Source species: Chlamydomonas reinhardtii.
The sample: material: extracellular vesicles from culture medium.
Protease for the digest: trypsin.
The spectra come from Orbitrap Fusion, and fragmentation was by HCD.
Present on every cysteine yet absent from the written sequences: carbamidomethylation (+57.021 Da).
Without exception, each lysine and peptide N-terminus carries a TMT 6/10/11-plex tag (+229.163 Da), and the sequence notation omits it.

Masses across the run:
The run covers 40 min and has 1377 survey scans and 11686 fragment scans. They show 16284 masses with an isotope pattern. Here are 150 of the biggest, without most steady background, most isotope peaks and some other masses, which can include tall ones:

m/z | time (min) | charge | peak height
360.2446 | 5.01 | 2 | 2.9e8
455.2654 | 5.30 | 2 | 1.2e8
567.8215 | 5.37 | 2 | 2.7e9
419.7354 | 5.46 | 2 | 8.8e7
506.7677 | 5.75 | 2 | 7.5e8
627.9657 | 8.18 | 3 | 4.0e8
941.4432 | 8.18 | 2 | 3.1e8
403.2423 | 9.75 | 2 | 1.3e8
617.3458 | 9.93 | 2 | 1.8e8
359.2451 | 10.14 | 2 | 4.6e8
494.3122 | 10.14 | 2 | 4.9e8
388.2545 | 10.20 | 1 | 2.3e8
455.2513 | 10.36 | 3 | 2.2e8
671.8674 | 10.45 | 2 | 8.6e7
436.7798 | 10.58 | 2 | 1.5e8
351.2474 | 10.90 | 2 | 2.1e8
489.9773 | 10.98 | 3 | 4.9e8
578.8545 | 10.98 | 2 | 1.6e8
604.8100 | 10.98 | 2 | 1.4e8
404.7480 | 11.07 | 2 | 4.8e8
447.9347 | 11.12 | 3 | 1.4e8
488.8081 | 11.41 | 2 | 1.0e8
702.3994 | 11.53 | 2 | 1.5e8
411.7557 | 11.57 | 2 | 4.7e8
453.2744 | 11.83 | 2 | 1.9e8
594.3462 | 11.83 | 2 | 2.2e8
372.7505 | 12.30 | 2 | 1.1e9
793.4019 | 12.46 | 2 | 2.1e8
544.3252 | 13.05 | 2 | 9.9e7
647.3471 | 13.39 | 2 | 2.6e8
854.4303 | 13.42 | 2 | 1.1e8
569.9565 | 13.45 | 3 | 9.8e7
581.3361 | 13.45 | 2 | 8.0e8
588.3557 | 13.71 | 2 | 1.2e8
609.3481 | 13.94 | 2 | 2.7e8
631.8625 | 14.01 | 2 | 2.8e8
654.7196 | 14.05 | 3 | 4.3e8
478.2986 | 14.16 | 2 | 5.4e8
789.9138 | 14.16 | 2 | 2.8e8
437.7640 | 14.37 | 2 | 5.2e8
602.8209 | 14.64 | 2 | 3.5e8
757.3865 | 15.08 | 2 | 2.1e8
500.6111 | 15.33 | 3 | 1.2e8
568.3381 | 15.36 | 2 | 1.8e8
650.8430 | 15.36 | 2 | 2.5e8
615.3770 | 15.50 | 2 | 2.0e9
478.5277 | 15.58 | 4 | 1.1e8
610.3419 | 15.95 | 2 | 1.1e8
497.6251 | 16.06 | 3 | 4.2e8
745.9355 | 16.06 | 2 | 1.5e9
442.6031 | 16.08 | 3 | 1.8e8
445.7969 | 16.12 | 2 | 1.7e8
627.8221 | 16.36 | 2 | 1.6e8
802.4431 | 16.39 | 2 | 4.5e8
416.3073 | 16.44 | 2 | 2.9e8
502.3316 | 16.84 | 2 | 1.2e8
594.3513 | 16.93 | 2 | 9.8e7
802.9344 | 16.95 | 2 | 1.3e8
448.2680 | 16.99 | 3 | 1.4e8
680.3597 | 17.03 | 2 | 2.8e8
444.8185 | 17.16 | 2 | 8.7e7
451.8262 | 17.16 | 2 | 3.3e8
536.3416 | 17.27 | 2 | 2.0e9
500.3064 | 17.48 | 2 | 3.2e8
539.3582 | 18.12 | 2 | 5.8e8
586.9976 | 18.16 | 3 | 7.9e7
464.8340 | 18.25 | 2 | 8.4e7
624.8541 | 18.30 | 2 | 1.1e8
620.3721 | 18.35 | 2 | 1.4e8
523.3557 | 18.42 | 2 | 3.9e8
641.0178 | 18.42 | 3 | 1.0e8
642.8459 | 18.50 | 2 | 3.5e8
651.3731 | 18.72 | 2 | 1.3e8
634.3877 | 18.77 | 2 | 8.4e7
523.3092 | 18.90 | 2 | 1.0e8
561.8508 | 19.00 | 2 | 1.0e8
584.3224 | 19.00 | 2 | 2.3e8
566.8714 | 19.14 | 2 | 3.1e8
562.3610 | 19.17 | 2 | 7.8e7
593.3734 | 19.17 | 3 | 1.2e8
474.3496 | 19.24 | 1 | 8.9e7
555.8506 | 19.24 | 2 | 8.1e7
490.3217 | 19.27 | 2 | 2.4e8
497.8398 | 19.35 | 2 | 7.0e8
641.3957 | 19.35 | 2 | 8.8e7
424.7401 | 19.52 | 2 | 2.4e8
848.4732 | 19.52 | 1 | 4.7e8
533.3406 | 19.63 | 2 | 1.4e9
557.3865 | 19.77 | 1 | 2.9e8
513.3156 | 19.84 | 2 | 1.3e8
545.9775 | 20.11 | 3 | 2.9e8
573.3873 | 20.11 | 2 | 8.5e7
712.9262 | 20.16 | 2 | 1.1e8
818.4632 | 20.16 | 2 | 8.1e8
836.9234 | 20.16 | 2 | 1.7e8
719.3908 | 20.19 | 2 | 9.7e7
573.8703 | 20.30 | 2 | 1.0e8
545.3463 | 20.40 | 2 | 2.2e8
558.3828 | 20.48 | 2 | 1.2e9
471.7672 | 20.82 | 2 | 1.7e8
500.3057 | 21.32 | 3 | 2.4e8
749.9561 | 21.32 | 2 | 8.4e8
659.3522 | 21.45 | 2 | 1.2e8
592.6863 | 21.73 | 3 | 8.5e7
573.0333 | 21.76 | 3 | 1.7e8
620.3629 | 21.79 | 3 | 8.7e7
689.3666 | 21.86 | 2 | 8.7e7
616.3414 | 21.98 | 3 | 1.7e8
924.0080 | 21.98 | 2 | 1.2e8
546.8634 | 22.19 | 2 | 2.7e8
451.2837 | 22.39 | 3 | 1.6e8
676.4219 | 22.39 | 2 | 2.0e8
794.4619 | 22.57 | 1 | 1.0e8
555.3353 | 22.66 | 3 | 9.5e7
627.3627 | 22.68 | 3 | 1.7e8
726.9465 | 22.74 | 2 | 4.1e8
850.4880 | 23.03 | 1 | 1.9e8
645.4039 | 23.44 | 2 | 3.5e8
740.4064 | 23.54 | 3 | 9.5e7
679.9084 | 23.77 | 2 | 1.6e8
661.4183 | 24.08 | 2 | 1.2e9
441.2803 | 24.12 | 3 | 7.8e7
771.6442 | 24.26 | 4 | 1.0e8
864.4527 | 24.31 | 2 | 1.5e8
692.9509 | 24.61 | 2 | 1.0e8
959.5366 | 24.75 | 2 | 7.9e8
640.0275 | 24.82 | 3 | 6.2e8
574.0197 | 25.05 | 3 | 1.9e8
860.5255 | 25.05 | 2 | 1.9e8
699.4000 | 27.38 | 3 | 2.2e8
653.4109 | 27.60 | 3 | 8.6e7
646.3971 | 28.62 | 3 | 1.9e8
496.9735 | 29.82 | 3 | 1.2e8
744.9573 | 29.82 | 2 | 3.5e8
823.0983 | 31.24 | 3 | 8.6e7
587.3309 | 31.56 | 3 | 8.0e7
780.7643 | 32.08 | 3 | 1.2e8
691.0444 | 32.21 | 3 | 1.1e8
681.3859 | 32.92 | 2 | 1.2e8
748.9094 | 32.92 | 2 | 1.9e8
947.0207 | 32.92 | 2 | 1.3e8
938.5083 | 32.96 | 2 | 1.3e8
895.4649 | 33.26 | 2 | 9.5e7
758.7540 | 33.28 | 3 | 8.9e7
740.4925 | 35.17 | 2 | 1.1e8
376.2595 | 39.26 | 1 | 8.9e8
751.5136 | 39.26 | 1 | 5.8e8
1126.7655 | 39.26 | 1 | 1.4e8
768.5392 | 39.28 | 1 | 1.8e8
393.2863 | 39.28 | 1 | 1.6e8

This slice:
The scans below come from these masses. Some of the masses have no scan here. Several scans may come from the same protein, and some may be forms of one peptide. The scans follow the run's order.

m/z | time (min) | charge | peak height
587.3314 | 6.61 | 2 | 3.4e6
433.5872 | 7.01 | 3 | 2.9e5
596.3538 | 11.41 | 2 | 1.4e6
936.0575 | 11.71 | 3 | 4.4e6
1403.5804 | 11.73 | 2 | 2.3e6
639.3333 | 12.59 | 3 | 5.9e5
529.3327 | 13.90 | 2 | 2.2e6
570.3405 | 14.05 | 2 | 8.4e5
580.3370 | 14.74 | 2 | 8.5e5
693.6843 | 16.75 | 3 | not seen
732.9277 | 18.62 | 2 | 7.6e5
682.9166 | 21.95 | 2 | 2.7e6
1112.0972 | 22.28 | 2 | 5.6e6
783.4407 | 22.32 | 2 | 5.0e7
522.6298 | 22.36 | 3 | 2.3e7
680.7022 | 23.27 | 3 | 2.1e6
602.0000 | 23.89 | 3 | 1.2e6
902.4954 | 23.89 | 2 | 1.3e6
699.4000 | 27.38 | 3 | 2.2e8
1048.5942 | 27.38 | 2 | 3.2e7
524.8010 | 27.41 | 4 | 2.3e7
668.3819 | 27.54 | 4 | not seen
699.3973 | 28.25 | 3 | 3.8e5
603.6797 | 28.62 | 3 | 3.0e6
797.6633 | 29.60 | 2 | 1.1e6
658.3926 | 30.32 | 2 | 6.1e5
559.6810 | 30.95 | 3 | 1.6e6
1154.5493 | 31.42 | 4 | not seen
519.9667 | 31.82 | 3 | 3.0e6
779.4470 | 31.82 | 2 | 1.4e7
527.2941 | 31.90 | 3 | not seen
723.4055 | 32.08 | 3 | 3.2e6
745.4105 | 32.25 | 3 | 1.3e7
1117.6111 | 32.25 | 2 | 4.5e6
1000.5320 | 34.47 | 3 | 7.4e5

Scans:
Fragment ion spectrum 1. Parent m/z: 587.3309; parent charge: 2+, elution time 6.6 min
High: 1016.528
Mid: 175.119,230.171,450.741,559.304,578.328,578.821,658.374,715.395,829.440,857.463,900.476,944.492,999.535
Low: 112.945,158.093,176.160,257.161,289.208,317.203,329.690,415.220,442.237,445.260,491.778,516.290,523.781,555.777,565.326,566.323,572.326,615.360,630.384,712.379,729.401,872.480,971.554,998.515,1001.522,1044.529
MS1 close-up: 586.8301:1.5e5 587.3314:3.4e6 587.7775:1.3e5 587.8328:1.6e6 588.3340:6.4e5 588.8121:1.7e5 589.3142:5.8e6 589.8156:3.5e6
Best match: SQNVGNAVR, very strong
From: FAS1 domain-containing protein (CHLRE_09g394200v5, A0A2K3DDA0)
Peak labels: [(158.09, "y1-NH3"), (175.12, "y1"), (230.17, "tag ion"), (257.16, "y2-NH3"), (289.21, "a1"), (317.20, "b1"), (442.24, "y4-NH3"), (445.26, "b2"), (516.29, "y5"), (559.30, "b3"), (578.33, "precursor-H2O^2"), (578.82, "precursor-NH3^2"), (615.36, "y6"), (658.37, "b4"), (712.38, "y7-NH3"), (715.40, "b5"), (729.40, "y7"), (829.44, "b6"), (857.46, "y8"), (872.48, "a7"), (900.48, "b7")]

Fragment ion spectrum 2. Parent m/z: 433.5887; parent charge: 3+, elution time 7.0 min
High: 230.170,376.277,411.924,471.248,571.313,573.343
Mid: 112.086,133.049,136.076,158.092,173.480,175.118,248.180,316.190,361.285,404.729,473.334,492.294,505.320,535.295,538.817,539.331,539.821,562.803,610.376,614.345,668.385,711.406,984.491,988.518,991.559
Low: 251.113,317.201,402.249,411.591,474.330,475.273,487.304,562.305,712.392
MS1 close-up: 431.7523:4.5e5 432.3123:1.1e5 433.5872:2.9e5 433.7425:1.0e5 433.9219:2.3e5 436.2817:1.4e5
Best match: STGRYEK, very strong
From: Adenosylhomocysteinase (CHLRE_03g204250v5, A8IXE0)
Peak labels: [(112.09, "immonium R-NH3"), (136.08, "immonium Y"), (230.17, "tag ion"), (316.19, "b4^2"), (317.20, "b1"), (376.28, "y1"), (475.27, "b3"), (487.30, "y2-H2O"), (505.32, "y2"), (614.35, "b4-NH3"), (668.39, "y3")]

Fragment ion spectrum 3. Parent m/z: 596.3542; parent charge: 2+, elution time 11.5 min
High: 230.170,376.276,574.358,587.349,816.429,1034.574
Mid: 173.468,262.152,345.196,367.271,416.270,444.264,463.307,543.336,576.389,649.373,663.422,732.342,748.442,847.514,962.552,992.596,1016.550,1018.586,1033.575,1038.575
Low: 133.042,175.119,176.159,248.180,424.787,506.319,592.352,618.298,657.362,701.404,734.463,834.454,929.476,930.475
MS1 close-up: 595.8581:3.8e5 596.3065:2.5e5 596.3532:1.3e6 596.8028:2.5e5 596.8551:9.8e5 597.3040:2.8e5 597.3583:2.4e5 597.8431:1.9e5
Best match: DVVGTDK, very strong
From: FAS1 domain-containing protein (CHLRE_09g394200v5, A0A2K3DDA0)
Peak labels: [(230.17, "tag ion"), (345.20, "b1"), (376.28, "y1"), (416.27, "a2"), (444.26, "b2"), (543.34, "b3"), (587.35, "precursor-H2O^2"), (592.35, "y3"), (649.37, "y4"), (701.40, "b5"), (748.44, "y5"), (816.43, "b6"), (847.51, "y6")]

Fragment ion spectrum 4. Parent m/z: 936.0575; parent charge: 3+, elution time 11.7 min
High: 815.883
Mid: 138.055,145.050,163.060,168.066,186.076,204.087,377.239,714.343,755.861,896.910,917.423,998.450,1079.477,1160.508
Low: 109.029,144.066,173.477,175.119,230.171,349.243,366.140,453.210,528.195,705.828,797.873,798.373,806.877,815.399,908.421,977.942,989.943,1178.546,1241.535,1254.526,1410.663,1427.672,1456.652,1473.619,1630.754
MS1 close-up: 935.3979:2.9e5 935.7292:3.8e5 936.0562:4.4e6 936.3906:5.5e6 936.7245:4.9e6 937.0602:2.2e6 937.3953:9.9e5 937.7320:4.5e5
Best match: FPN(HexNAc2Hex6)GTNDYDR, strong
From: FAS1 domain-containing protein (CHLRE_09g394200v5, A0A2K3DDA0)
Peak labels: [(138.06, "ox HexNAc fragment"), (144.07, "ox HexNAc fragment"), (168.07, "ox HexNAc-2H2O"), (175.12, "y1"), (186.08, "ox HexNAc-H2O"), (204.09, "ox HexNAc"), (230.17, "tag ion"), (349.24, "a1"), (366.14, "ox HexHexNAc"), (377.24, "b1"), (453.21, "y3"), (528.20, "ox Hex2HexNAc"), (714.34, "Y0^2"), (815.88, "Y1^2"), (917.42, "Y2^2"), (998.45, "Y3^2"), (1079.48, "Y4^2"), (1160.51, "Y5^2"), (1427.67, "Y0"), (1630.75, "Y1")]

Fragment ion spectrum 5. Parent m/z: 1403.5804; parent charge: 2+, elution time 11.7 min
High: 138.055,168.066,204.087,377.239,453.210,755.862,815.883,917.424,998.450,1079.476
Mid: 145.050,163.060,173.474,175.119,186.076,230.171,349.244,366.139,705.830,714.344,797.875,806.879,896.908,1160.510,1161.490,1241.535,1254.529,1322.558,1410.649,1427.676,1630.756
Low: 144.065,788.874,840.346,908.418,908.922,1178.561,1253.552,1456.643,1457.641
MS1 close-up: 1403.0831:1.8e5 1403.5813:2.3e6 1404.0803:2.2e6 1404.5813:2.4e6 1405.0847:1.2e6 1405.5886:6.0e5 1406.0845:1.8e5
Best match: FPN(HexNAc2Hex6)GTNDYDR, strong
From: FAS1 domain-containing protein (CHLRE_09g394200v5, A0A2K3DDA0)
Peak labels: [(138.06, "ox HexNAc fragment"), (144.07, "ox HexNAc fragment"), (168.07, "ox HexNAc-2H2O"), (175.12, "y1"), (186.08, "ox HexNAc-H2O"), (204.09, "ox HexNAc"), (230.17, "tag ion"), (349.24, "a1"), (366.14, "ox HexHexNAc"), (377.24, "b1"), (453.21, "y3"), (714.34, "Y0^2"), (815.88, "Y1^2"), (840.35, "y7"), (917.42, "Y2^2"), (998.45, "Y3^2"), (1079.48, "Y4^2"), (1160.51, "Y5^2"), (1253.55, "b9"), (1427.68, "Y0"), (1630.76, "Y1")]

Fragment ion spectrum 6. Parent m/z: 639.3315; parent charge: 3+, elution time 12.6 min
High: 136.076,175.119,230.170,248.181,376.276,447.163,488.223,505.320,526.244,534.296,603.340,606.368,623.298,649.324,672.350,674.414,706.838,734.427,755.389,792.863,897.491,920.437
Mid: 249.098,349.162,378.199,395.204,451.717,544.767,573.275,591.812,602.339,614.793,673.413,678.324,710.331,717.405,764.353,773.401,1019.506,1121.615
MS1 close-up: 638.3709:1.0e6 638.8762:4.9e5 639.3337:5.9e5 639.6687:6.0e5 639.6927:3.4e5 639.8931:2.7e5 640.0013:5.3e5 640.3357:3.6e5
Best match: NQAETM(ox)VYQTEK, very strong
From: Uncharacterized protein (CHLRE_06g250100v5, A8HYV3)
Peak labels: [(136.08, "immonium Y"), (230.17, "tag ion"), (376.28, "y1"), (505.32, "y2"), (606.37, "y3"), (672.35, "b4"), (717.41, "y4-NH3"), (734.43, "y4"), (755.39, "b5-H2O"), (773.40, "b5"), (897.49, "y5"), (920.44, "b6"), (1019.51, "b7")]

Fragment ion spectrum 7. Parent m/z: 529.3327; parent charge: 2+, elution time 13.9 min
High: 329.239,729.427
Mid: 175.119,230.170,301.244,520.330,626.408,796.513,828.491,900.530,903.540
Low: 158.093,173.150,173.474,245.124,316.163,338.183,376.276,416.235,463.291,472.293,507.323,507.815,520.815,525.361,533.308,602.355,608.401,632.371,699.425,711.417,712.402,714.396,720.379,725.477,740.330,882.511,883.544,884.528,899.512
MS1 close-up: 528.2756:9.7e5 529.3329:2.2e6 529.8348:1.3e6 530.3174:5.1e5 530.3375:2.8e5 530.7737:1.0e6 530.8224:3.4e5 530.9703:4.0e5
Best match: VPVTVASR, very strong
From: RNA 3'-terminal-phosphate cyclase (ATP) (CHLRE_01g053288v5, A0A2K3E872)
Peak labels: [(158.09, "y1-NH3"), (175.12, "y1"), (230.17, "tag ion"), (245.12, "y2-NH3"), (301.24, "a1"), (316.16, "y3-NH3"), (329.24, "b1"), (520.33, "precursor-H2O^2"), (520.82, "precursor-NH3^2"), (525.36, "b3"), (533.31, "y5"), (608.40, "b4-H2O"), (626.41, "b4"), (632.37, "y6"), (711.42, "y7-H2O"), (712.40, "y7-NH3"), (725.48, "b5"), (729.43, "y7"), (796.51, "b6"), (883.54, "b7")]

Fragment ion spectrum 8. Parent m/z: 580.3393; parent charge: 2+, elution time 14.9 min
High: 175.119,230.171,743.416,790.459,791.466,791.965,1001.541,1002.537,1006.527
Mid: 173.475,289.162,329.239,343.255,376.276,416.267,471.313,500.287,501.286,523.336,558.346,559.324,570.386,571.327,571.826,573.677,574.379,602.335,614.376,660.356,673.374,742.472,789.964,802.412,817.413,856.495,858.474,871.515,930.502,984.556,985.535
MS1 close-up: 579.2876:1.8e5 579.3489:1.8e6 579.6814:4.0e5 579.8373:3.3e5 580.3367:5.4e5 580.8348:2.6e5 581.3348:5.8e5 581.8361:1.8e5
Best match: LQSLAENR, strong
From: Uncharacterized protein (CHLRE_03g163050v5, A0A2K3DWJ1)
Peak labels: [(175.12, "y1"), (230.17, "tag ion"), (289.16, "y2"), (343.26, "b1"), (471.31, "b2"), (558.35, "b3"), (571.33, "precursor-H2O^2"), (571.83, "precursor-NH3^2"), (602.34, "y5"), (742.47, "b5"), (817.41, "y7"), (871.52, "b6"), (985.54, "b7")]

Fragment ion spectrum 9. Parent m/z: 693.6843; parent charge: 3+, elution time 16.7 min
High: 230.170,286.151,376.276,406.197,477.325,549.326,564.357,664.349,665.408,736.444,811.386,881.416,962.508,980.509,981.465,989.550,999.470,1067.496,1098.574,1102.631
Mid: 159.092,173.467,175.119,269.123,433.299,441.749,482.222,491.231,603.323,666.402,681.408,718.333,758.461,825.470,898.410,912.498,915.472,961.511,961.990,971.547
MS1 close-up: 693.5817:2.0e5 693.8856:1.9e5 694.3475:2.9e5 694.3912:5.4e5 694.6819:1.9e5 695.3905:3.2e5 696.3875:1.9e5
Best match: GYVDM(ox)STVDEATSTK selected as M+1, very strong
From: Uncharacterized protein (CHLRE_11g467617v5, A0A2K3D7G8)
Peak labels: [(230.17, "tag ion"), (376.28, "y1"), (477.33, "y2"), (549.33, "b3"), (564.36, "y3"), (664.35, "b4"), (665.41, "y4"), (736.44, "y5"), (811.39, "b5"), (898.41, "b6"), (962.51, "y7-H2O"), (980.51, "y7"), (981.47, "b7-H2O"), (999.47, "b7")]

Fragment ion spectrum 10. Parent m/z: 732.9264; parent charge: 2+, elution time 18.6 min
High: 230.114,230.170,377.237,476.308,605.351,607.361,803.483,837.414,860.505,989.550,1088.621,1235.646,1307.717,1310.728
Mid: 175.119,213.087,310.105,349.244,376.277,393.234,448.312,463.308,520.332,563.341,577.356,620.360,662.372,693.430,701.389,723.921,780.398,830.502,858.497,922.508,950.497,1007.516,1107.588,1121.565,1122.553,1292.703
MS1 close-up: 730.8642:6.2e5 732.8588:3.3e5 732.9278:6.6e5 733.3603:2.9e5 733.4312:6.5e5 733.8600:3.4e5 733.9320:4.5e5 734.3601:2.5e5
Best match: FVEGPVSGSK, very strong
From: Uncharacterized protein (CHLRE_11g467617v5, A0A2K3D7G8)
Peak labels: [(230.17, "tag ion"), (349.24, "a1"), (376.28, "y1"), (377.24, "b1"), (448.31, "a2"), (463.31, "y2"), (476.31, "b2"), (520.33, "y3"), (577.36, "a3"), (605.35, "b3"), (607.36, "y4"), (662.37, "b4"), (723.92, "precursor-H2O^2"), (803.48, "y6"), (830.50, "a6"), (858.50, "b6"), (860.51, "y7"), (989.55, "y8"), (1088.62, "y9")]

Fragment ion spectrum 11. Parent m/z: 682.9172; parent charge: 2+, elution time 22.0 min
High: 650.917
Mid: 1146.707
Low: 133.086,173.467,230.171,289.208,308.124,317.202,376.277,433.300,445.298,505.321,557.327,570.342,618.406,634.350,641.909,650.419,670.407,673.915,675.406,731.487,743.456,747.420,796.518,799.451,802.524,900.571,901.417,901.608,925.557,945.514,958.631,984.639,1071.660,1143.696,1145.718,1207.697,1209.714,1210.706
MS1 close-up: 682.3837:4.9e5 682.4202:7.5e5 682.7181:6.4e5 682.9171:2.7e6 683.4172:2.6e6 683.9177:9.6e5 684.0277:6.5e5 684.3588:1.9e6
Best match: SM(ox)VALLEK, strong
From: Large ribosomal subunit protein uL4c (CHLRE_11g479500v5, Q84U22)
Peak labels: [(230.17, "tag ion"), (289.21, "a1"), (317.20, "b1"), (376.28, "y1"), (505.32, "y2"), (570.34, "b4-CH4SO"), (618.41, "y3"), (634.35, "b4"), (650.92, "precursor-CH4SO^2"), (673.92, "precursor-H2O^2"), (731.49, "y4"), (747.42, "b5"), (796.52, "b6-CH4SO"), (802.52, "y5"), (901.61, "y6"), (925.56, "b7-CH4SO"), (984.64, "y7-CH4SO")]

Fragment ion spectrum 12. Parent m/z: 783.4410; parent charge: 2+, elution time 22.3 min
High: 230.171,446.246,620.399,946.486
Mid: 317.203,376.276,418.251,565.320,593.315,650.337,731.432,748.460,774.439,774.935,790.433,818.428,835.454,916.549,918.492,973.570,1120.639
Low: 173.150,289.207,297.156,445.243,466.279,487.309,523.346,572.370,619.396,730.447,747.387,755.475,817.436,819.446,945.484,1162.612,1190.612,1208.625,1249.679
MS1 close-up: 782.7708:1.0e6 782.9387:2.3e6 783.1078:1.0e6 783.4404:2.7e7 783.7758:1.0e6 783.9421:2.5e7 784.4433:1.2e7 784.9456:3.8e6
Best match: SEFGPAQPFK, very strong
From: Adenosylhomocysteinase (CHLRE_03g204250v5, A8IXE0)
Peak labels: [(230.17, "tag ion"), (289.21, "a1"), (297.16, "int(PAQ)"), (317.20, "b1"), (376.28, "y1"), (418.25, "a2"), (446.25, "b2"), (523.35, "y2"), (565.32, "a3"), (593.32, "b3"), (620.40, "y3"), (650.34, "b4"), (730.45, "y4-H2O"), (731.43, "y4-NH3"), (747.39, "b5"), (748.46, "y4"), (774.44, "precursor-H2O^2"), (774.94, "precursor-NH3^2"), (790.43, "a6"), (818.43, "b6"), (916.55, "y6"), (918.49, "a7"), (946.49, "b7"), (973.57, "y7"), (1120.64, "y8"), (1162.61, "a9"), (1190.61, "b9"), (1249.68, "y9")]

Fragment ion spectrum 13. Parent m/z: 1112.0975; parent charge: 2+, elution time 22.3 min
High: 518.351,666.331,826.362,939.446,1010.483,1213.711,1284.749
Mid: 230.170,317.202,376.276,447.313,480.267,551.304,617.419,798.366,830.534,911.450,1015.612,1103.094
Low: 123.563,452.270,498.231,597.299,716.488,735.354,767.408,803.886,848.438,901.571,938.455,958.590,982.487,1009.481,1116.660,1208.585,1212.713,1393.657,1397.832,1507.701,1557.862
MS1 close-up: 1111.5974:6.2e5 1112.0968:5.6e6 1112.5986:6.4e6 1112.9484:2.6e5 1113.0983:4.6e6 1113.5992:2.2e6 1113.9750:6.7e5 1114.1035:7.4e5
Best match: SYADCIAPTGGANVVAAK, very strong
From: FAS1 domain-containing protein (CHLRE_09g394200v5, A0A2K3DDA0)
Peak labels: [(230.17, "tag ion"), (317.20, "b1"), (376.28, "y1"), (447.31, "y2"), (452.27, "a2"), (480.27, "b2"), (498.23, "int(PTGGAN)"), (518.35, "y3"), (551.30, "b3"), (617.42, "y4"), (666.33, "b4"), (716.49, "y5"), (798.37, "a5"), (826.36, "b5"), (830.53, "y6"), (901.57, "y7"), (911.45, "a6"), (939.45, "b6"), (958.59, "y8"), (982.49, "a7"), (1010.48, "b7"), (1015.61, "y9"), (1103.09, "precursor-H2O^2"), (1116.66, "y10"), (1208.59, "b9"), (1213.71, "y11"), (1284.75, "y12"), (1393.66, "b12"), (1397.83, "y13"), (1507.70, "b13"), (1557.86, "y14")]

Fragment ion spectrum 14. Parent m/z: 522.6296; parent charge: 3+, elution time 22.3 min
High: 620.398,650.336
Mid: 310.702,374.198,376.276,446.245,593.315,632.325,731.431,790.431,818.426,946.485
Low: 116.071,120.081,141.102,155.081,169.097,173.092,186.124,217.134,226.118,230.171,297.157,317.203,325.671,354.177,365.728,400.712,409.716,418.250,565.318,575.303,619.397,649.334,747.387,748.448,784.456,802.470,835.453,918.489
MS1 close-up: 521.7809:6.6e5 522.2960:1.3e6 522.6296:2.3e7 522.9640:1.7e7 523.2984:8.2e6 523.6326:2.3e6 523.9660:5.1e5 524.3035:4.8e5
The same neutral mass as scan 12, in a different charge state and at about the same time. Recurring here: scan 12's b2, b3, b4, b5, b6, b7, y1 and y3.
Best match: SEFGPAQPFK, very strong
From: Adenosylhomocysteinase (CHLRE_03g204250v5, A8IXE0)
Peak labels: [(120.08, "immonium F"), (141.10, "int(PA-CO)"), (155.08, "int(GP)"), (169.10, "int(PA)"), (226.12, "int(QP)"), (230.17, "tag ion"), (297.16, "int(PAQ)"), (310.70, "y3^2"), (317.20, "b1"), (354.18, "int(GPAQ)"), (376.28, "y1"), (418.25, "a2"), (446.25, "b2"), (565.32, "a3"), (575.30, "b3-H2O"), (593.32, "b3"), (620.40, "y3"), (632.33, "b4-H2O"), (650.34, "b4"), (731.43, "y4-NH3"), (747.39, "b5"), (790.43, "a6"), (802.47, "y5-NH3"), (818.43, "b6"), (918.49, "a7"), (946.49, "b7")]

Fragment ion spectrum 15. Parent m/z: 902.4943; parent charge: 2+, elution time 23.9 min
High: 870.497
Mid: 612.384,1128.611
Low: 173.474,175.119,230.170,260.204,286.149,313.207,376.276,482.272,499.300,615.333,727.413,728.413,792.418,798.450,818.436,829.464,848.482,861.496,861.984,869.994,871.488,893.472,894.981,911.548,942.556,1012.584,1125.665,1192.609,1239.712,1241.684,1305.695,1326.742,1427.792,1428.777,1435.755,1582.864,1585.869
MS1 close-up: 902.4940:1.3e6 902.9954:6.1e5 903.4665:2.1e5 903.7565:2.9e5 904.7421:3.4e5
Best match: M(ox)TSNITIADIPVQR, very strong
From: FAS1 domain-containing protein (CHLRE_09g394200v5, A0A2K3DDA0)
Peak labels: [(175.12, "y1"), (230.17, "tag ion"), (286.15, "y2-NH3"), (482.27, "y4-NH3"), (499.30, "y4"), (612.38, "y5"), (615.33, "b4-CH4SO"), (727.41, "y6"), (728.41, "b5-CH4SO"), (792.42, "b5"), (798.45, "y7"), (829.46, "b6-CH4SO"), (870.50, "precursor-CH4SO^2"), (893.47, "b6"), (942.56, "b7-CH4SO"), (1012.58, "y9"), (1125.67, "y10"), (1128.61, "b9-CH4SO"), (1192.61, "b9"), (1239.71, "y11"), (1305.70, "b10"), (1326.74, "y12"), (1427.79, "y13")]

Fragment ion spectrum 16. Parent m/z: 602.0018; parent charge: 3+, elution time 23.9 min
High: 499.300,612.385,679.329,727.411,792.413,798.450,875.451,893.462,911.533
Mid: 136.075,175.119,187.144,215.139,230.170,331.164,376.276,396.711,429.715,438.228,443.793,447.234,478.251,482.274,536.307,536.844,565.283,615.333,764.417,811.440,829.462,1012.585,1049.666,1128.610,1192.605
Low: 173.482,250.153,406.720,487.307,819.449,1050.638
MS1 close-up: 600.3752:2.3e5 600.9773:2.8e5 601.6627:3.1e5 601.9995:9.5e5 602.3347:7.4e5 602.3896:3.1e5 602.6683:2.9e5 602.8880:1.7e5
Same neutral mass as scan 15, in a different charge state and at about the same time. The peaks in common include that scan's b6, b9, y1, y4, y5, y6, y7 and y9.
Best match: M(ox)TSNITIADIPVQR, very strong
From: FAS1 domain-containing protein (CHLRE_09g394200v5, A0A2K3DDA0)
Peak labels: [(175.12, "y1"), (187.14, "int(IT-CO)"), (215.14, "int(IT)"), (230.17, "tag ion"), (250.15, "y4^2"), (478.25, "b2"), (482.27, "y4-NH3"), (499.30, "y4"), (565.28, "b3"), (612.39, "y5"), (615.33, "b4-CH4SO"), (679.33, "b4"), (727.41, "y6"), (764.42, "a5"), (792.41, "b5"), (798.45, "y7"), (829.46, "b6-CH4SO"), (875.45, "b6-H2O"), (893.46, "b6"), (911.53, "y8"), (1012.59, "y9"), (1128.61, "b9-CH4SO"), (1192.61, "b9")]

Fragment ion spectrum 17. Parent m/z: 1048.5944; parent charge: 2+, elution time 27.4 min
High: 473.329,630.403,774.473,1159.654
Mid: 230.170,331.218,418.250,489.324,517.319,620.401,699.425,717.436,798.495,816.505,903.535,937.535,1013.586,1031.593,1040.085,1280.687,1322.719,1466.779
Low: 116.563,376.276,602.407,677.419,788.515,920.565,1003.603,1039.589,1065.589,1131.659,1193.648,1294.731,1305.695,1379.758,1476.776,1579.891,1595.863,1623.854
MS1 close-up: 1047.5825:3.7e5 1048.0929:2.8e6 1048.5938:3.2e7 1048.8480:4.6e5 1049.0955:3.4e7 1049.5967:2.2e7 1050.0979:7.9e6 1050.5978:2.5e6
Best match: TSVISVSQQYPGFPK, very strong
From: FAS1 domain-containing protein (CHLRE_09g394200v5, A0A2K3DDA0)
Peak labels: [(230.17, "tag ion"), (331.22, "b1"), (376.28, "y1"), (418.25, "b2"), (473.33, "y2"), (489.32, "a3"), (517.32, "b3"), (602.41, "a4"), (620.40, "y3"), (630.40, "b4"), (677.42, "y4"), (699.43, "b5-H2O"), (717.44, "b5"), (774.47, "y5"), (798.50, "b6-H2O"), (816.51, "b6"), (903.54, "b7"), (937.54, "y6"), (1003.60, "a8"), (1013.59, "b8-H2O"), (1031.59, "b8"), (1039.59, "precursor-H2O^2"), (1040.09, "precursor-NH3^2"), (1065.59, "y7"), (1131.66, "a9"), (1159.65, "b9"), (1193.65, "y8"), (1280.69, "y9"), (1305.70, "b10-NH3"), (1322.72, "b10"), (1379.76, "y10"), (1466.78, "y11"), (1595.86, "a13"), (1623.85, "b13")]

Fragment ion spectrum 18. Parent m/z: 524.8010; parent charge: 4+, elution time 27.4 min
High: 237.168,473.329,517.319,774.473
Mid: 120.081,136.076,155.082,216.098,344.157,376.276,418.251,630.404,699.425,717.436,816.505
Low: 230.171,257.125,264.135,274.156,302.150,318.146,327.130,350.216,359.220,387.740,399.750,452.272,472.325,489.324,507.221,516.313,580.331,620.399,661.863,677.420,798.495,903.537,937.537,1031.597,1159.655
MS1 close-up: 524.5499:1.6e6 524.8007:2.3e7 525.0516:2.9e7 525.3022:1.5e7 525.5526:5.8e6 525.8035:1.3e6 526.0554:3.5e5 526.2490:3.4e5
Same neutral mass as scan 17, in a different charge state and at about the same time. Recurring here: scan 17's b8, b9, y1, y2, y3, y4, y5 and y6.
Best match: TSVISVSQQYPGFPK, very strong
From: FAS1 domain-containing protein (CHLRE_09g394200v5, A0A2K3DDA0)
Peak labels: [(120.08, "immonium F"), (136.08, "immonium Y"), (155.08, "int(PG)"), (216.10, "int(SQ)"), (230.17, "tag ion"), (237.17, "y2^2"), (257.13, "int(QQ)"), (302.15, "int(PGF)"), (318.15, "int(YPG)"), (344.16, "int(SQQ)"), (376.28, "y1"), (387.74, "y5^2"), (418.25, "b2"), (473.33, "y2"), (489.32, "a3"), (507.22, "int(SQQY)"), (517.32, "b3"), (620.40, "y3"), (630.40, "b4"), (677.42, "y4"), (699.43, "b5-H2O"), (717.44, "b5"), (774.47, "y5"), (798.50, "b6-H2O"), (816.51, "b6"), (903.54, "b7"), (937.54, "y6"), (1031.60, "b8"), (1159.66, "b9")]

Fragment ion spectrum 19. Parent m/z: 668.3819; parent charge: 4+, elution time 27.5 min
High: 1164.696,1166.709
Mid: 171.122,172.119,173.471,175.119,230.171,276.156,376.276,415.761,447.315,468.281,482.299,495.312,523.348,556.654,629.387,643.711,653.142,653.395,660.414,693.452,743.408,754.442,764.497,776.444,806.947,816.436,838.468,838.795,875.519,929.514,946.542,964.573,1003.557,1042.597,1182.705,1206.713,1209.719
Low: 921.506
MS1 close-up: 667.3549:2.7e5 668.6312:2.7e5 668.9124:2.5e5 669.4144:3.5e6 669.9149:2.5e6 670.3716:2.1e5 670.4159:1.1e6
Best match: QKDLDAGRLPDFLPETAAVR, strong
From: Malate synthase (MS1, Q6X898)
Peak labels: [(175.12, "y1"), (230.17, "tag ion"), (415.76, "b3^2"), (556.65, "b11^3"), (743.41, "y7"), (806.95, "y15^2"), (1003.56, "y9")]

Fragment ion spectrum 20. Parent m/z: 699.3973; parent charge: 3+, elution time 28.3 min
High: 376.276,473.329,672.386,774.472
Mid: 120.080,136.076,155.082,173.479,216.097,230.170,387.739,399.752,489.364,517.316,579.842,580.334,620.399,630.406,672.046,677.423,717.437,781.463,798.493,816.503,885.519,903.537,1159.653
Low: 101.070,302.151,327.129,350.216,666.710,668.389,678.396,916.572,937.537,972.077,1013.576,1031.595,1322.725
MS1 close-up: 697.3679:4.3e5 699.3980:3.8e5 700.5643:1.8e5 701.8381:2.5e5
Same neutral mass as scan 17, in a different charge state. The peaks in common include that scan's b9, b10, y1, y2, y3, y4, y5 and y6.
Best match: TSVISVSQQYPGFPK, very strong
From: FAS1 domain-containing protein (CHLRE_09g394200v5, A0A2K3DDA0)
Peak labels: [(101.07, "immonium Q"), (120.08, "immonium F"), (136.08, "immonium Y"), (155.08, "int(PG)"), (216.10, "int(SQ)"), (230.17, "tag ion"), (302.15, "int(PGF)"), (376.28, "y1"), (387.74, "y5^2"), (473.33, "y2"), (517.32, "b3"), (620.40, "y3"), (630.41, "b4"), (677.42, "y4"), (717.44, "b5"), (774.47, "y5"), (798.49, "b6-H2O"), (816.50, "b6"), (885.52, "b7-H2O"), (903.54, "b7"), (937.54, "y6"), (1013.58, "b8-H2O"), (1031.60, "b8"), (1159.65, "b9"), (1322.73, "b10")]

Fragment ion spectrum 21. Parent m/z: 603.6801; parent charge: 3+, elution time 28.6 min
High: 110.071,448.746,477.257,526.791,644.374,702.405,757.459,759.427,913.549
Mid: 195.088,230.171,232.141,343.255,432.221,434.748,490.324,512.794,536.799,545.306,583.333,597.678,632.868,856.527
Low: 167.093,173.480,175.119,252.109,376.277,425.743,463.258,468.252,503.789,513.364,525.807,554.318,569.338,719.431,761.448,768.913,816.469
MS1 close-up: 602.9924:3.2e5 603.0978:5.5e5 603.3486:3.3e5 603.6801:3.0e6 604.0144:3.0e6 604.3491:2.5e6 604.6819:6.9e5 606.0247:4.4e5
Best match: IFPDGHGVIVLAEGR, very strong
From: Adenosylhomocysteinase (CHLRE_03g204250v5, A8IXE0)
Peak labels: [(110.07, "immonium H"), (167.09, "int(GH-CO)"), (175.12, "y1"), (195.09, "int(GH)"), (230.17, "tag ion"), (232.14, "y2"), (252.11, "int(GHG)"), (343.26, "b1"), (432.22, "y4"), (448.75, "b6^2"), (468.25, "b7-H2O^2"), (477.26, "b7^2"), (490.32, "b2"), (525.81, "y10^2"), (526.79, "b8^2"), (545.31, "y5"), (554.32, "y11^2"), (583.33, "b9^2"), (597.68, "precursor-H2O^3"), (632.87, "b10^2"), (644.37, "y6"), (702.41, "b4"), (757.46, "y7"), (759.43, "b5"), (856.53, "y8"), (913.55, "y9")]

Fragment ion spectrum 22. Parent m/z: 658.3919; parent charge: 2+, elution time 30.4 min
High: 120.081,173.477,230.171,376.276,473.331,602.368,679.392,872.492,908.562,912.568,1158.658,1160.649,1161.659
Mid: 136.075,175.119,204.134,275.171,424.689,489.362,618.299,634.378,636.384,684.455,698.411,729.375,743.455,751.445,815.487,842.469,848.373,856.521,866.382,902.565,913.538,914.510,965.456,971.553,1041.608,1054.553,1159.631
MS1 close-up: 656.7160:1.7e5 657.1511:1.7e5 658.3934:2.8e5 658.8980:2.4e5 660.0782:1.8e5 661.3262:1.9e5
Best match: TEGLLEVLGR, strong
From: DUF7796 domain-containing protein (CHLRE_18g748697v5, A0A2K3CNI5)
Peak labels: [(175.12, "y1"), (230.17, "tag ion"), (743.46, "b5"), (856.52, "y8"), (872.49, "b6"), (971.55, "b7")]

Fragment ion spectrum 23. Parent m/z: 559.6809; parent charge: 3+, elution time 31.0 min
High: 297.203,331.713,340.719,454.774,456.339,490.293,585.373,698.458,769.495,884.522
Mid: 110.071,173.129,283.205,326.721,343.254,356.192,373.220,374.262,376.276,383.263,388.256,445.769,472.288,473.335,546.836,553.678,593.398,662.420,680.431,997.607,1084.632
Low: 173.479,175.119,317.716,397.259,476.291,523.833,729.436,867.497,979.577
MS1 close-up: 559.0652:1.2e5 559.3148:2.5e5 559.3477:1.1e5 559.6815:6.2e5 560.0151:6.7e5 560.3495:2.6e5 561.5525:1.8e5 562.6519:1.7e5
Best match: ILHSIN(deam)ALLVPTR, very strong
From: FAS1 domain-containing protein (CHLRE_09g394200v5, A0A2K3DDA0)
Peak labels: [(110.07, "immonium H"), (175.12, "y1"), (297.20, "b3^2"), (331.71, "b4-H2O^2"), (340.72, "b4^2"), (343.25, "b1"), (356.19, "y3-NH3"), (373.22, "y3"), (388.26, "b5-H2O^2"), (397.26, "b5^2"), (445.77, "b6-H2O^2"), (454.77, "b6^2"), (456.34, "b2"), (472.29, "y4"), (490.29, "b7^2"), (546.84, "b8^2"), (553.68, "precursor-H2O^3"), (585.37, "y5"), (593.40, "b3"), (662.42, "b4-H2O"), (680.43, "b4"), (698.46, "y6"), (769.50, "y7"), (867.50, "y8-NH3"), (884.52, "y8"), (979.58, "b7"), (997.61, "y9"), (1084.63, "y10")]

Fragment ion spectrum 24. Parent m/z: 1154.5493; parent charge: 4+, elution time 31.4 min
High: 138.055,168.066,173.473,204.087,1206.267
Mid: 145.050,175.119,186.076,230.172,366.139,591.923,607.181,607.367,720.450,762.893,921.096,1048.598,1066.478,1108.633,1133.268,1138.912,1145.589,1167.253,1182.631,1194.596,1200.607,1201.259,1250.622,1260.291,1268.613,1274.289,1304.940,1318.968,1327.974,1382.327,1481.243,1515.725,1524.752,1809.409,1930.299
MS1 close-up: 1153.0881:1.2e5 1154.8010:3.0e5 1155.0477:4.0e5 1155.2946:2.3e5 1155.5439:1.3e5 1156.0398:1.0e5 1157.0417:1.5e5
Best match: TYLIGGVDANYADYIKFPNGTNDYDR, glycosylated (about 1200 Da of glycan, composition uncertain), taking the precursor as the M+1 isotope peak, strong
From: FAS1 domain-containing protein (CHLRE_09g394200v5, A0A2K3DDA0)
Peak labels: [(138.06, "ox HexNAc fragment"), (168.07, "ox HexNAc-2H2O"), (175.12, "y1"), (186.08, "ox HexNAc-H2O"), (204.09, "ox HexNAc"), (230.17, "tag ion"), (366.14, "ox HexHexNAc"), (607.37, "b3"), (720.45, "b4"), (1048.60, "b8"), (1206.27, "Y1^3"), (1327.97, "Y3^3"), (1481.24, "b23^2")]

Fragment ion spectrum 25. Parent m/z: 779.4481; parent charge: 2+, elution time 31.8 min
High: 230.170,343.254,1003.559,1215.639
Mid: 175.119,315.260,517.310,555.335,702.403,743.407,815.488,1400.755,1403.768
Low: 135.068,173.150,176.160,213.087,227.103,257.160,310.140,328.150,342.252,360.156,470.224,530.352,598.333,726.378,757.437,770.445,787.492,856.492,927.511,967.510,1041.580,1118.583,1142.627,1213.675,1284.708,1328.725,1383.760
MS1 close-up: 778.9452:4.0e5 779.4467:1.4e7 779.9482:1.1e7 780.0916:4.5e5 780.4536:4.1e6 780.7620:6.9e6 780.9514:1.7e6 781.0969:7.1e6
Against scan 19, the neutral mass is about 1112.62 Da lighter. Shared peaks include that scan's y1, y7 and y9.
Best match: LPDFLPETAAVR, very strong
From: Malate synthase (MS1, Q6X898)
Peak labels: [(175.12, "y1"), (213.09, "int(PD)"), (227.10, "int(PE)"), (230.17, "tag ion"), (257.16, "y2-NH3"), (310.14, "int(PET-H2O)"), (315.26, "a1"), (328.15, "int(PET)"), (343.25, "b1"), (360.16, "int(PDF)"), (470.22, "int(PETAA)"), (517.31, "y5"), (555.34, "b3"), (702.40, "b4"), (726.38, "y7-NH3"), (743.41, "y7"), (770.45, "precursor-H2O^2"), (787.49, "a5"), (815.49, "b5"), (856.49, "y8"), (1003.56, "y9"), (1041.58, "b7"), (1118.58, "y10"), (1142.63, "b8"), (1213.68, "b9"), (1215.64, "y11"), (1284.71, "b10")]

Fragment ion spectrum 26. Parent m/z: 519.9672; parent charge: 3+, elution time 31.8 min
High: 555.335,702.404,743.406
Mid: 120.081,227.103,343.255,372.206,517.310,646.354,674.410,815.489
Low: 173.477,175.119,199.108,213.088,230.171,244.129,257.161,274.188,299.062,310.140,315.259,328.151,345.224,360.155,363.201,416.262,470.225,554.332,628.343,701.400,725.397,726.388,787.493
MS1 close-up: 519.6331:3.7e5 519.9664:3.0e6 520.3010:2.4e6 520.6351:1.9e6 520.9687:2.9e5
Same neutral mass as scan 25, at another charge and at about the same time. Recurring here: that scan's b1, b3, b4, b5, y1, y5 and y7.
Best match: LPDFLPETAAVR, very strong
From: Malate synthase (MS1, Q6X898)
Peak labels: [(120.08, "immonium F"), (175.12, "y1"), (199.11, "int(PE-CO)"), (213.09, "int(PD)"), (227.10, "int(PE)"), (230.17, "tag ion"), (244.13, "int(TAA)"), (257.16, "y2-NH3"), (274.19, "y2"), (310.14, "int(PET-H2O)"), (315.26, "a1"), (328.15, "int(PET)"), (343.26, "b1"), (345.22, "y3"), (360.16, "int(PDF)"), (363.20, "y7-H2O^2"), (372.21, "y7^2"), (416.26, "y4"), (470.23, "int(PETAA)"), (517.31, "y5"), (555.34, "b3"), (628.34, "y6-H2O"), (646.35, "y6"), (674.41, "a4"), (702.40, "b4"), (725.40, "y7-H2O"), (743.41, "y7"), (787.49, "a5"), (815.49, "b5")]

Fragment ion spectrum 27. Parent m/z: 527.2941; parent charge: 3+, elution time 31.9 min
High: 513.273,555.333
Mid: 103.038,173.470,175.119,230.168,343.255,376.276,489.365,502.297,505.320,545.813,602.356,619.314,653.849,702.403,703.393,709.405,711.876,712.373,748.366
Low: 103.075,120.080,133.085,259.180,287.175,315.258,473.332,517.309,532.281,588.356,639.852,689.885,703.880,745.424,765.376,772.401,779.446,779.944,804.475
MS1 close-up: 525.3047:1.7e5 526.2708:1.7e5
Compared with scan 25, the neutral mass is about 21.98 Da heavier. The peaks in common include that scan's b1, b3, b4, y1 and y5.
Best match: LPDFLPETAAVR + a sodium ion in place of a proton (+21.982 Da) (site open), strong
From: Malate synthase (MS1, Q6X898)
Peak labels: [(120.08, "immonium F"), (175.12, "y1"), (230.17, "tag ion"), (315.26, "a1"), (343.26, "b1"), (513.27, "y9^2"), (517.31, "y5"), (555.33, "b3"), (619.31, "y11^2"), (702.40, "b4"), (748.37, "y7-NH3")]

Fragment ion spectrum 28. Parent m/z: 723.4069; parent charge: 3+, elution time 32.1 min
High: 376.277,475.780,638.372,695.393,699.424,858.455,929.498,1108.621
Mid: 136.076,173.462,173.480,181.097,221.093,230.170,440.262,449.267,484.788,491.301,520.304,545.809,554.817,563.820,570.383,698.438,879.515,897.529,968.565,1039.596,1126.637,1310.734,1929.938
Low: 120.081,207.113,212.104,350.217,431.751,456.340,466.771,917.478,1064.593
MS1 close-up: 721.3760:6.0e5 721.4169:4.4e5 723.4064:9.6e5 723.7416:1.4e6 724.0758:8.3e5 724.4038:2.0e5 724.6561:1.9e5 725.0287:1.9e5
Best match: IINEPTAASLAYGFDK, very strong
From: Uncharacterized protein (CHLRE_06g250100v5, A8HYV3)
Peak labels: [(120.08, "immonium F"), (136.08, "immonium Y"), (221.09, "int(YG)"), (230.17, "tag ion"), (376.28, "y1"), (456.34, "b2"), (491.30, "y2"), (570.38, "b3"), (638.37, "y3"), (695.39, "y4"), (699.42, "b4"), (858.46, "y5"), (879.52, "b6-H2O"), (897.53, "b6"), (929.50, "y6"), (968.57, "b7"), (1039.60, "b8"), (1108.62, "b9-H2O"), (1126.64, "b9"), (1310.73, "b11")]

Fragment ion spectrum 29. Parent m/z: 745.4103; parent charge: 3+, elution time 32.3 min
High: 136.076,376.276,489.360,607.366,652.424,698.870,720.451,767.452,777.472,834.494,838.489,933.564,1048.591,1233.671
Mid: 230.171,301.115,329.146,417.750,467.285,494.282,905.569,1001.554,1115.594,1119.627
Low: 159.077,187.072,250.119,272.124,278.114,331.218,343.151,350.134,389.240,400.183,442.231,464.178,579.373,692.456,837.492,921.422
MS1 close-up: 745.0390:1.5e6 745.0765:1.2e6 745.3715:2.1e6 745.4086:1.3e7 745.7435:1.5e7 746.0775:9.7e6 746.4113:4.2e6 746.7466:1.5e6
Best match: TYLIGGVDANYADYIK, very strong
From: FAS1 domain-containing protein (CHLRE_09g394200v5, A0A2K3DDA0)
Peak labels: [(136.08, "immonium Y"), (159.08, "int(DA-CO)"), (187.07, "int(DA)"), (230.17, "tag ion"), (250.12, "int(NY-CO)"), (272.12, "int(GVD)"), (278.11, "int(NY)"), (301.12, "int(DAN)"), (329.15, "int(GGVD)"), (331.22, "b1"), (350.13, "int(YAD)"), (376.28, "y1"), (400.18, "int(VDAN)"), (464.18, "int(DANY)"), (489.36, "y2"), (494.28, "b2"), (579.37, "a3"), (607.37, "b3"), (652.42, "y3"), (692.46, "a4"), (720.45, "b4"), (767.45, "y4"), (777.47, "b5"), (834.49, "b6"), (838.49, "y5"), (905.57, "a7"), (933.56, "b7"), (1001.55, "y6"), (1048.59, "b8"), (1115.59, "y7"), (1119.63, "b9"), (1233.67, "b10")]

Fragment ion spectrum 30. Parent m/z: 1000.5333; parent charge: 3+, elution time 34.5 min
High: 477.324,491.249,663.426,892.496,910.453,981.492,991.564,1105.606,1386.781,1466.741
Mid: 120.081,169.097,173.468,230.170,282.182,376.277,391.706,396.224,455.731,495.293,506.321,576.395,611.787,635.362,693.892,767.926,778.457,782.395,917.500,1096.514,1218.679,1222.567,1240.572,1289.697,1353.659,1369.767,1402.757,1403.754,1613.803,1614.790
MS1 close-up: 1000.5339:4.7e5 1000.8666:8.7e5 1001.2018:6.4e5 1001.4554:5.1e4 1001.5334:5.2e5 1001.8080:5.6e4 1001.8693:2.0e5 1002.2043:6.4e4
Best match: LYEM(ox)QAN(deam)GSLLFPAINVNDSVTK, very strong
From: Adenosylhomocysteinase (CHLRE_03g204250v5, A8IXE0)
Peak labels: [(120.08, "immonium F"), (169.10, "int(PA)"), (230.17, "tag ion"), (282.18, "int(PAI)"), (376.28, "y1"), (396.22, "int(PAIN)"), (477.32, "y2"), (495.29, "int(PAINV)"), (506.32, "b2"), (576.40, "y3"), (635.36, "b3"), (663.43, "y4"), (693.89, "y11^2"), (778.46, "y5"), (782.40, "b4"), (892.50, "y6"), (910.45, "b5"), (917.50, "b6-CH4SO"), (981.49, "b6"), (991.56, "y7"), (1096.51, "b7"), (1105.61, "y8"), (1218.68, "y9"), (1222.57, "b9-H2O"), (1240.57, "b9"), (1353.66, "b10"), (1369.77, "y11-NH3"), (1386.78, "y11"), (1466.74, "b11"), (1613.80, "b12")]

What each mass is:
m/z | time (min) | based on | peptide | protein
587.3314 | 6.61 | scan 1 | SQNVGNAVR | FAS1 domain-containing protein (A0A2K3DDA0)
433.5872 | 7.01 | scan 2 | STGRYEK | Adenosylhomocysteinase (A8IXE0)
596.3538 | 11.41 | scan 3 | DVVGTDK | FAS1 domain-containing protein (A0A2K3DDA0)
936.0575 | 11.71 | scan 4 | FPN(HexNAc2Hex6)GTNDYDR | FAS1 domain-containing protein (A0A2K3DDA0)
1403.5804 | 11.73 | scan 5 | FPN(HexNAc2Hex6)GTNDYDR | FAS1 domain-containing protein (A0A2K3DDA0)
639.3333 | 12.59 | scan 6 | NQAETM(ox)VYQTEK | Uncharacterized protein (A8HYV3)
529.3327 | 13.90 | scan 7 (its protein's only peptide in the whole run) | VPVTVASR | RNA 3'-terminal-phosphate cyclase (ATP) (A0A2K3E872) (rests on one peptide)
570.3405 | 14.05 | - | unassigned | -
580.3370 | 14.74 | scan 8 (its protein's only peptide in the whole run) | LQSLAENR | Uncharacterized protein (A0A2K3DWJ1) (rests on one peptide)
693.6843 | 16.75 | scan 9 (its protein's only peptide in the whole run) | GYVDM(ox)STVDEATSTK selected as M+1 | Uncharacterized protein (A0A2K3D7G8) (rests on one peptide)
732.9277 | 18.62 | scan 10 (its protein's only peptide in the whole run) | FVEGPVSGSK | Uncharacterized protein (A0A2K3D7G8) (rests on one peptide)
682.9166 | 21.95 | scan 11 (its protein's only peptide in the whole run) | SM(ox)VALLEK | Large ribosomal subunit protein uL4c (Q84U22) (rests on one peptide)
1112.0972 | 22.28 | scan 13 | SYADCIAPTGGANVVAAK | FAS1 domain-containing protein (A0A2K3DDA0)
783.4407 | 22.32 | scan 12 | SEFGPAQPFK | Adenosylhomocysteinase (A8IXE0)
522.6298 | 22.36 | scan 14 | SEFGPAQPFK | Adenosylhomocysteinase (A8IXE0)
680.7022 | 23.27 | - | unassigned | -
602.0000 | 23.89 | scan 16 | M(ox)TSNITIADIPVQR | FAS1 domain-containing protein (A0A2K3DDA0)
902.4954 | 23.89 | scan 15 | M(ox)TSNITIADIPVQR | FAS1 domain-containing protein (A0A2K3DDA0)
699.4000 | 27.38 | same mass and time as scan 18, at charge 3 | TSVISVSQQYPGFPK | FAS1 domain-containing protein (A0A2K3DDA0)
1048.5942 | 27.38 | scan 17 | TSVISVSQQYPGFPK | FAS1 domain-containing protein (A0A2K3DDA0)
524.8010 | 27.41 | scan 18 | TSVISVSQQYPGFPK | FAS1 domain-containing protein (A0A2K3DDA0)
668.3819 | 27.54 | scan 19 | QKDLDAGRLPDFLPETAAVR | MS1
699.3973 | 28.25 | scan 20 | TSVISVSQQYPGFPK | FAS1 domain-containing protein (A0A2K3DDA0)
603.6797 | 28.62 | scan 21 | IFPDGHGVIVLAEGR | Adenosylhomocysteinase (A8IXE0)
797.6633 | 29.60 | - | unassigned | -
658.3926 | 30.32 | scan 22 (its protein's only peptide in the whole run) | TEGLLEVLGR | DUF7796 domain-containing protein (A0A2K3CNI5) (rests on one peptide)
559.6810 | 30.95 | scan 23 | ILHSIN(deam)ALLVPTR | FAS1 domain-containing protein (A0A2K3DDA0)
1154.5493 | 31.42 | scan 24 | TYLIGGVDANYADYIKFPNGTNDYDR, glycosylated (about 1200 Da of glycan, composition uncertain), taking the precursor as the M+1 isotope peak | FAS1 domain-containing protein (A0A2K3DDA0)
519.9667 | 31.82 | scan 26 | LPDFLPETAAVR | MS1
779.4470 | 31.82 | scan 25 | LPDFLPETAAVR | MS1
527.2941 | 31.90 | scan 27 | LPDFLPETAAVR with a sodium ion in place of a proton (+21.982 Da) (unlocalised) | MS1
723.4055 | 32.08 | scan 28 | IINEPTAASLAYGFDK | Uncharacterized protein (A8HYV3)
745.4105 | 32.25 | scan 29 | TYLIGGVDANYADYIK | FAS1 domain-containing protein (A0A2K3DDA0)
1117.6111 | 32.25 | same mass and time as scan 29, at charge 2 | TYLIGGVDANYADYIK | FAS1 domain-containing protein (A0A2K3DDA0)
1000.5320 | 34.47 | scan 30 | LYEM(ox)QAN(deam)GSLLFPAINVNDSVTK | Adenosylhomocysteinase (A8IXE0)

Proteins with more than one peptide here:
- Scans 1, 3, 4, 5, 13, 15, 16, 17, 18, 20, 23, 24 and 29: 9 peptides of FAS1 domain-containing protein (CHLRE_09g394200v5, A0A2K3DDA0). These scans cover residues 163-195, 201-213, 700-708, 1000-1028 and 1340-1357 of its 1496 residues.
- Scans 2, 12, 14, 21 and 30: 4 peptides of Adenosylhomocysteinase (CHLRE_03g204250v5, A8IXE0). These scans cover residues 43-52, 212-234, 378-392 and 426-432 of its 483 residues.
- Scans 6 and 28: 2 peptides of Uncharacterized protein (CHLRE_06g250100v5, A8HYV3). These scans cover residues 206-221 and 571-582 of its 679 residues.
- Scans 9 and 10: 2 peptides of Uncharacterized protein (CHLRE_11g467617v5, A0A2K3D7G8). These scans cover residues 96-110 and 122-131 of its 293 residues.
- Scans 19, 25, 26 and 27: 2 peptides of Malate synthase (MS1, Q6X898). These scans cover residues 53-72 of its 546 residues.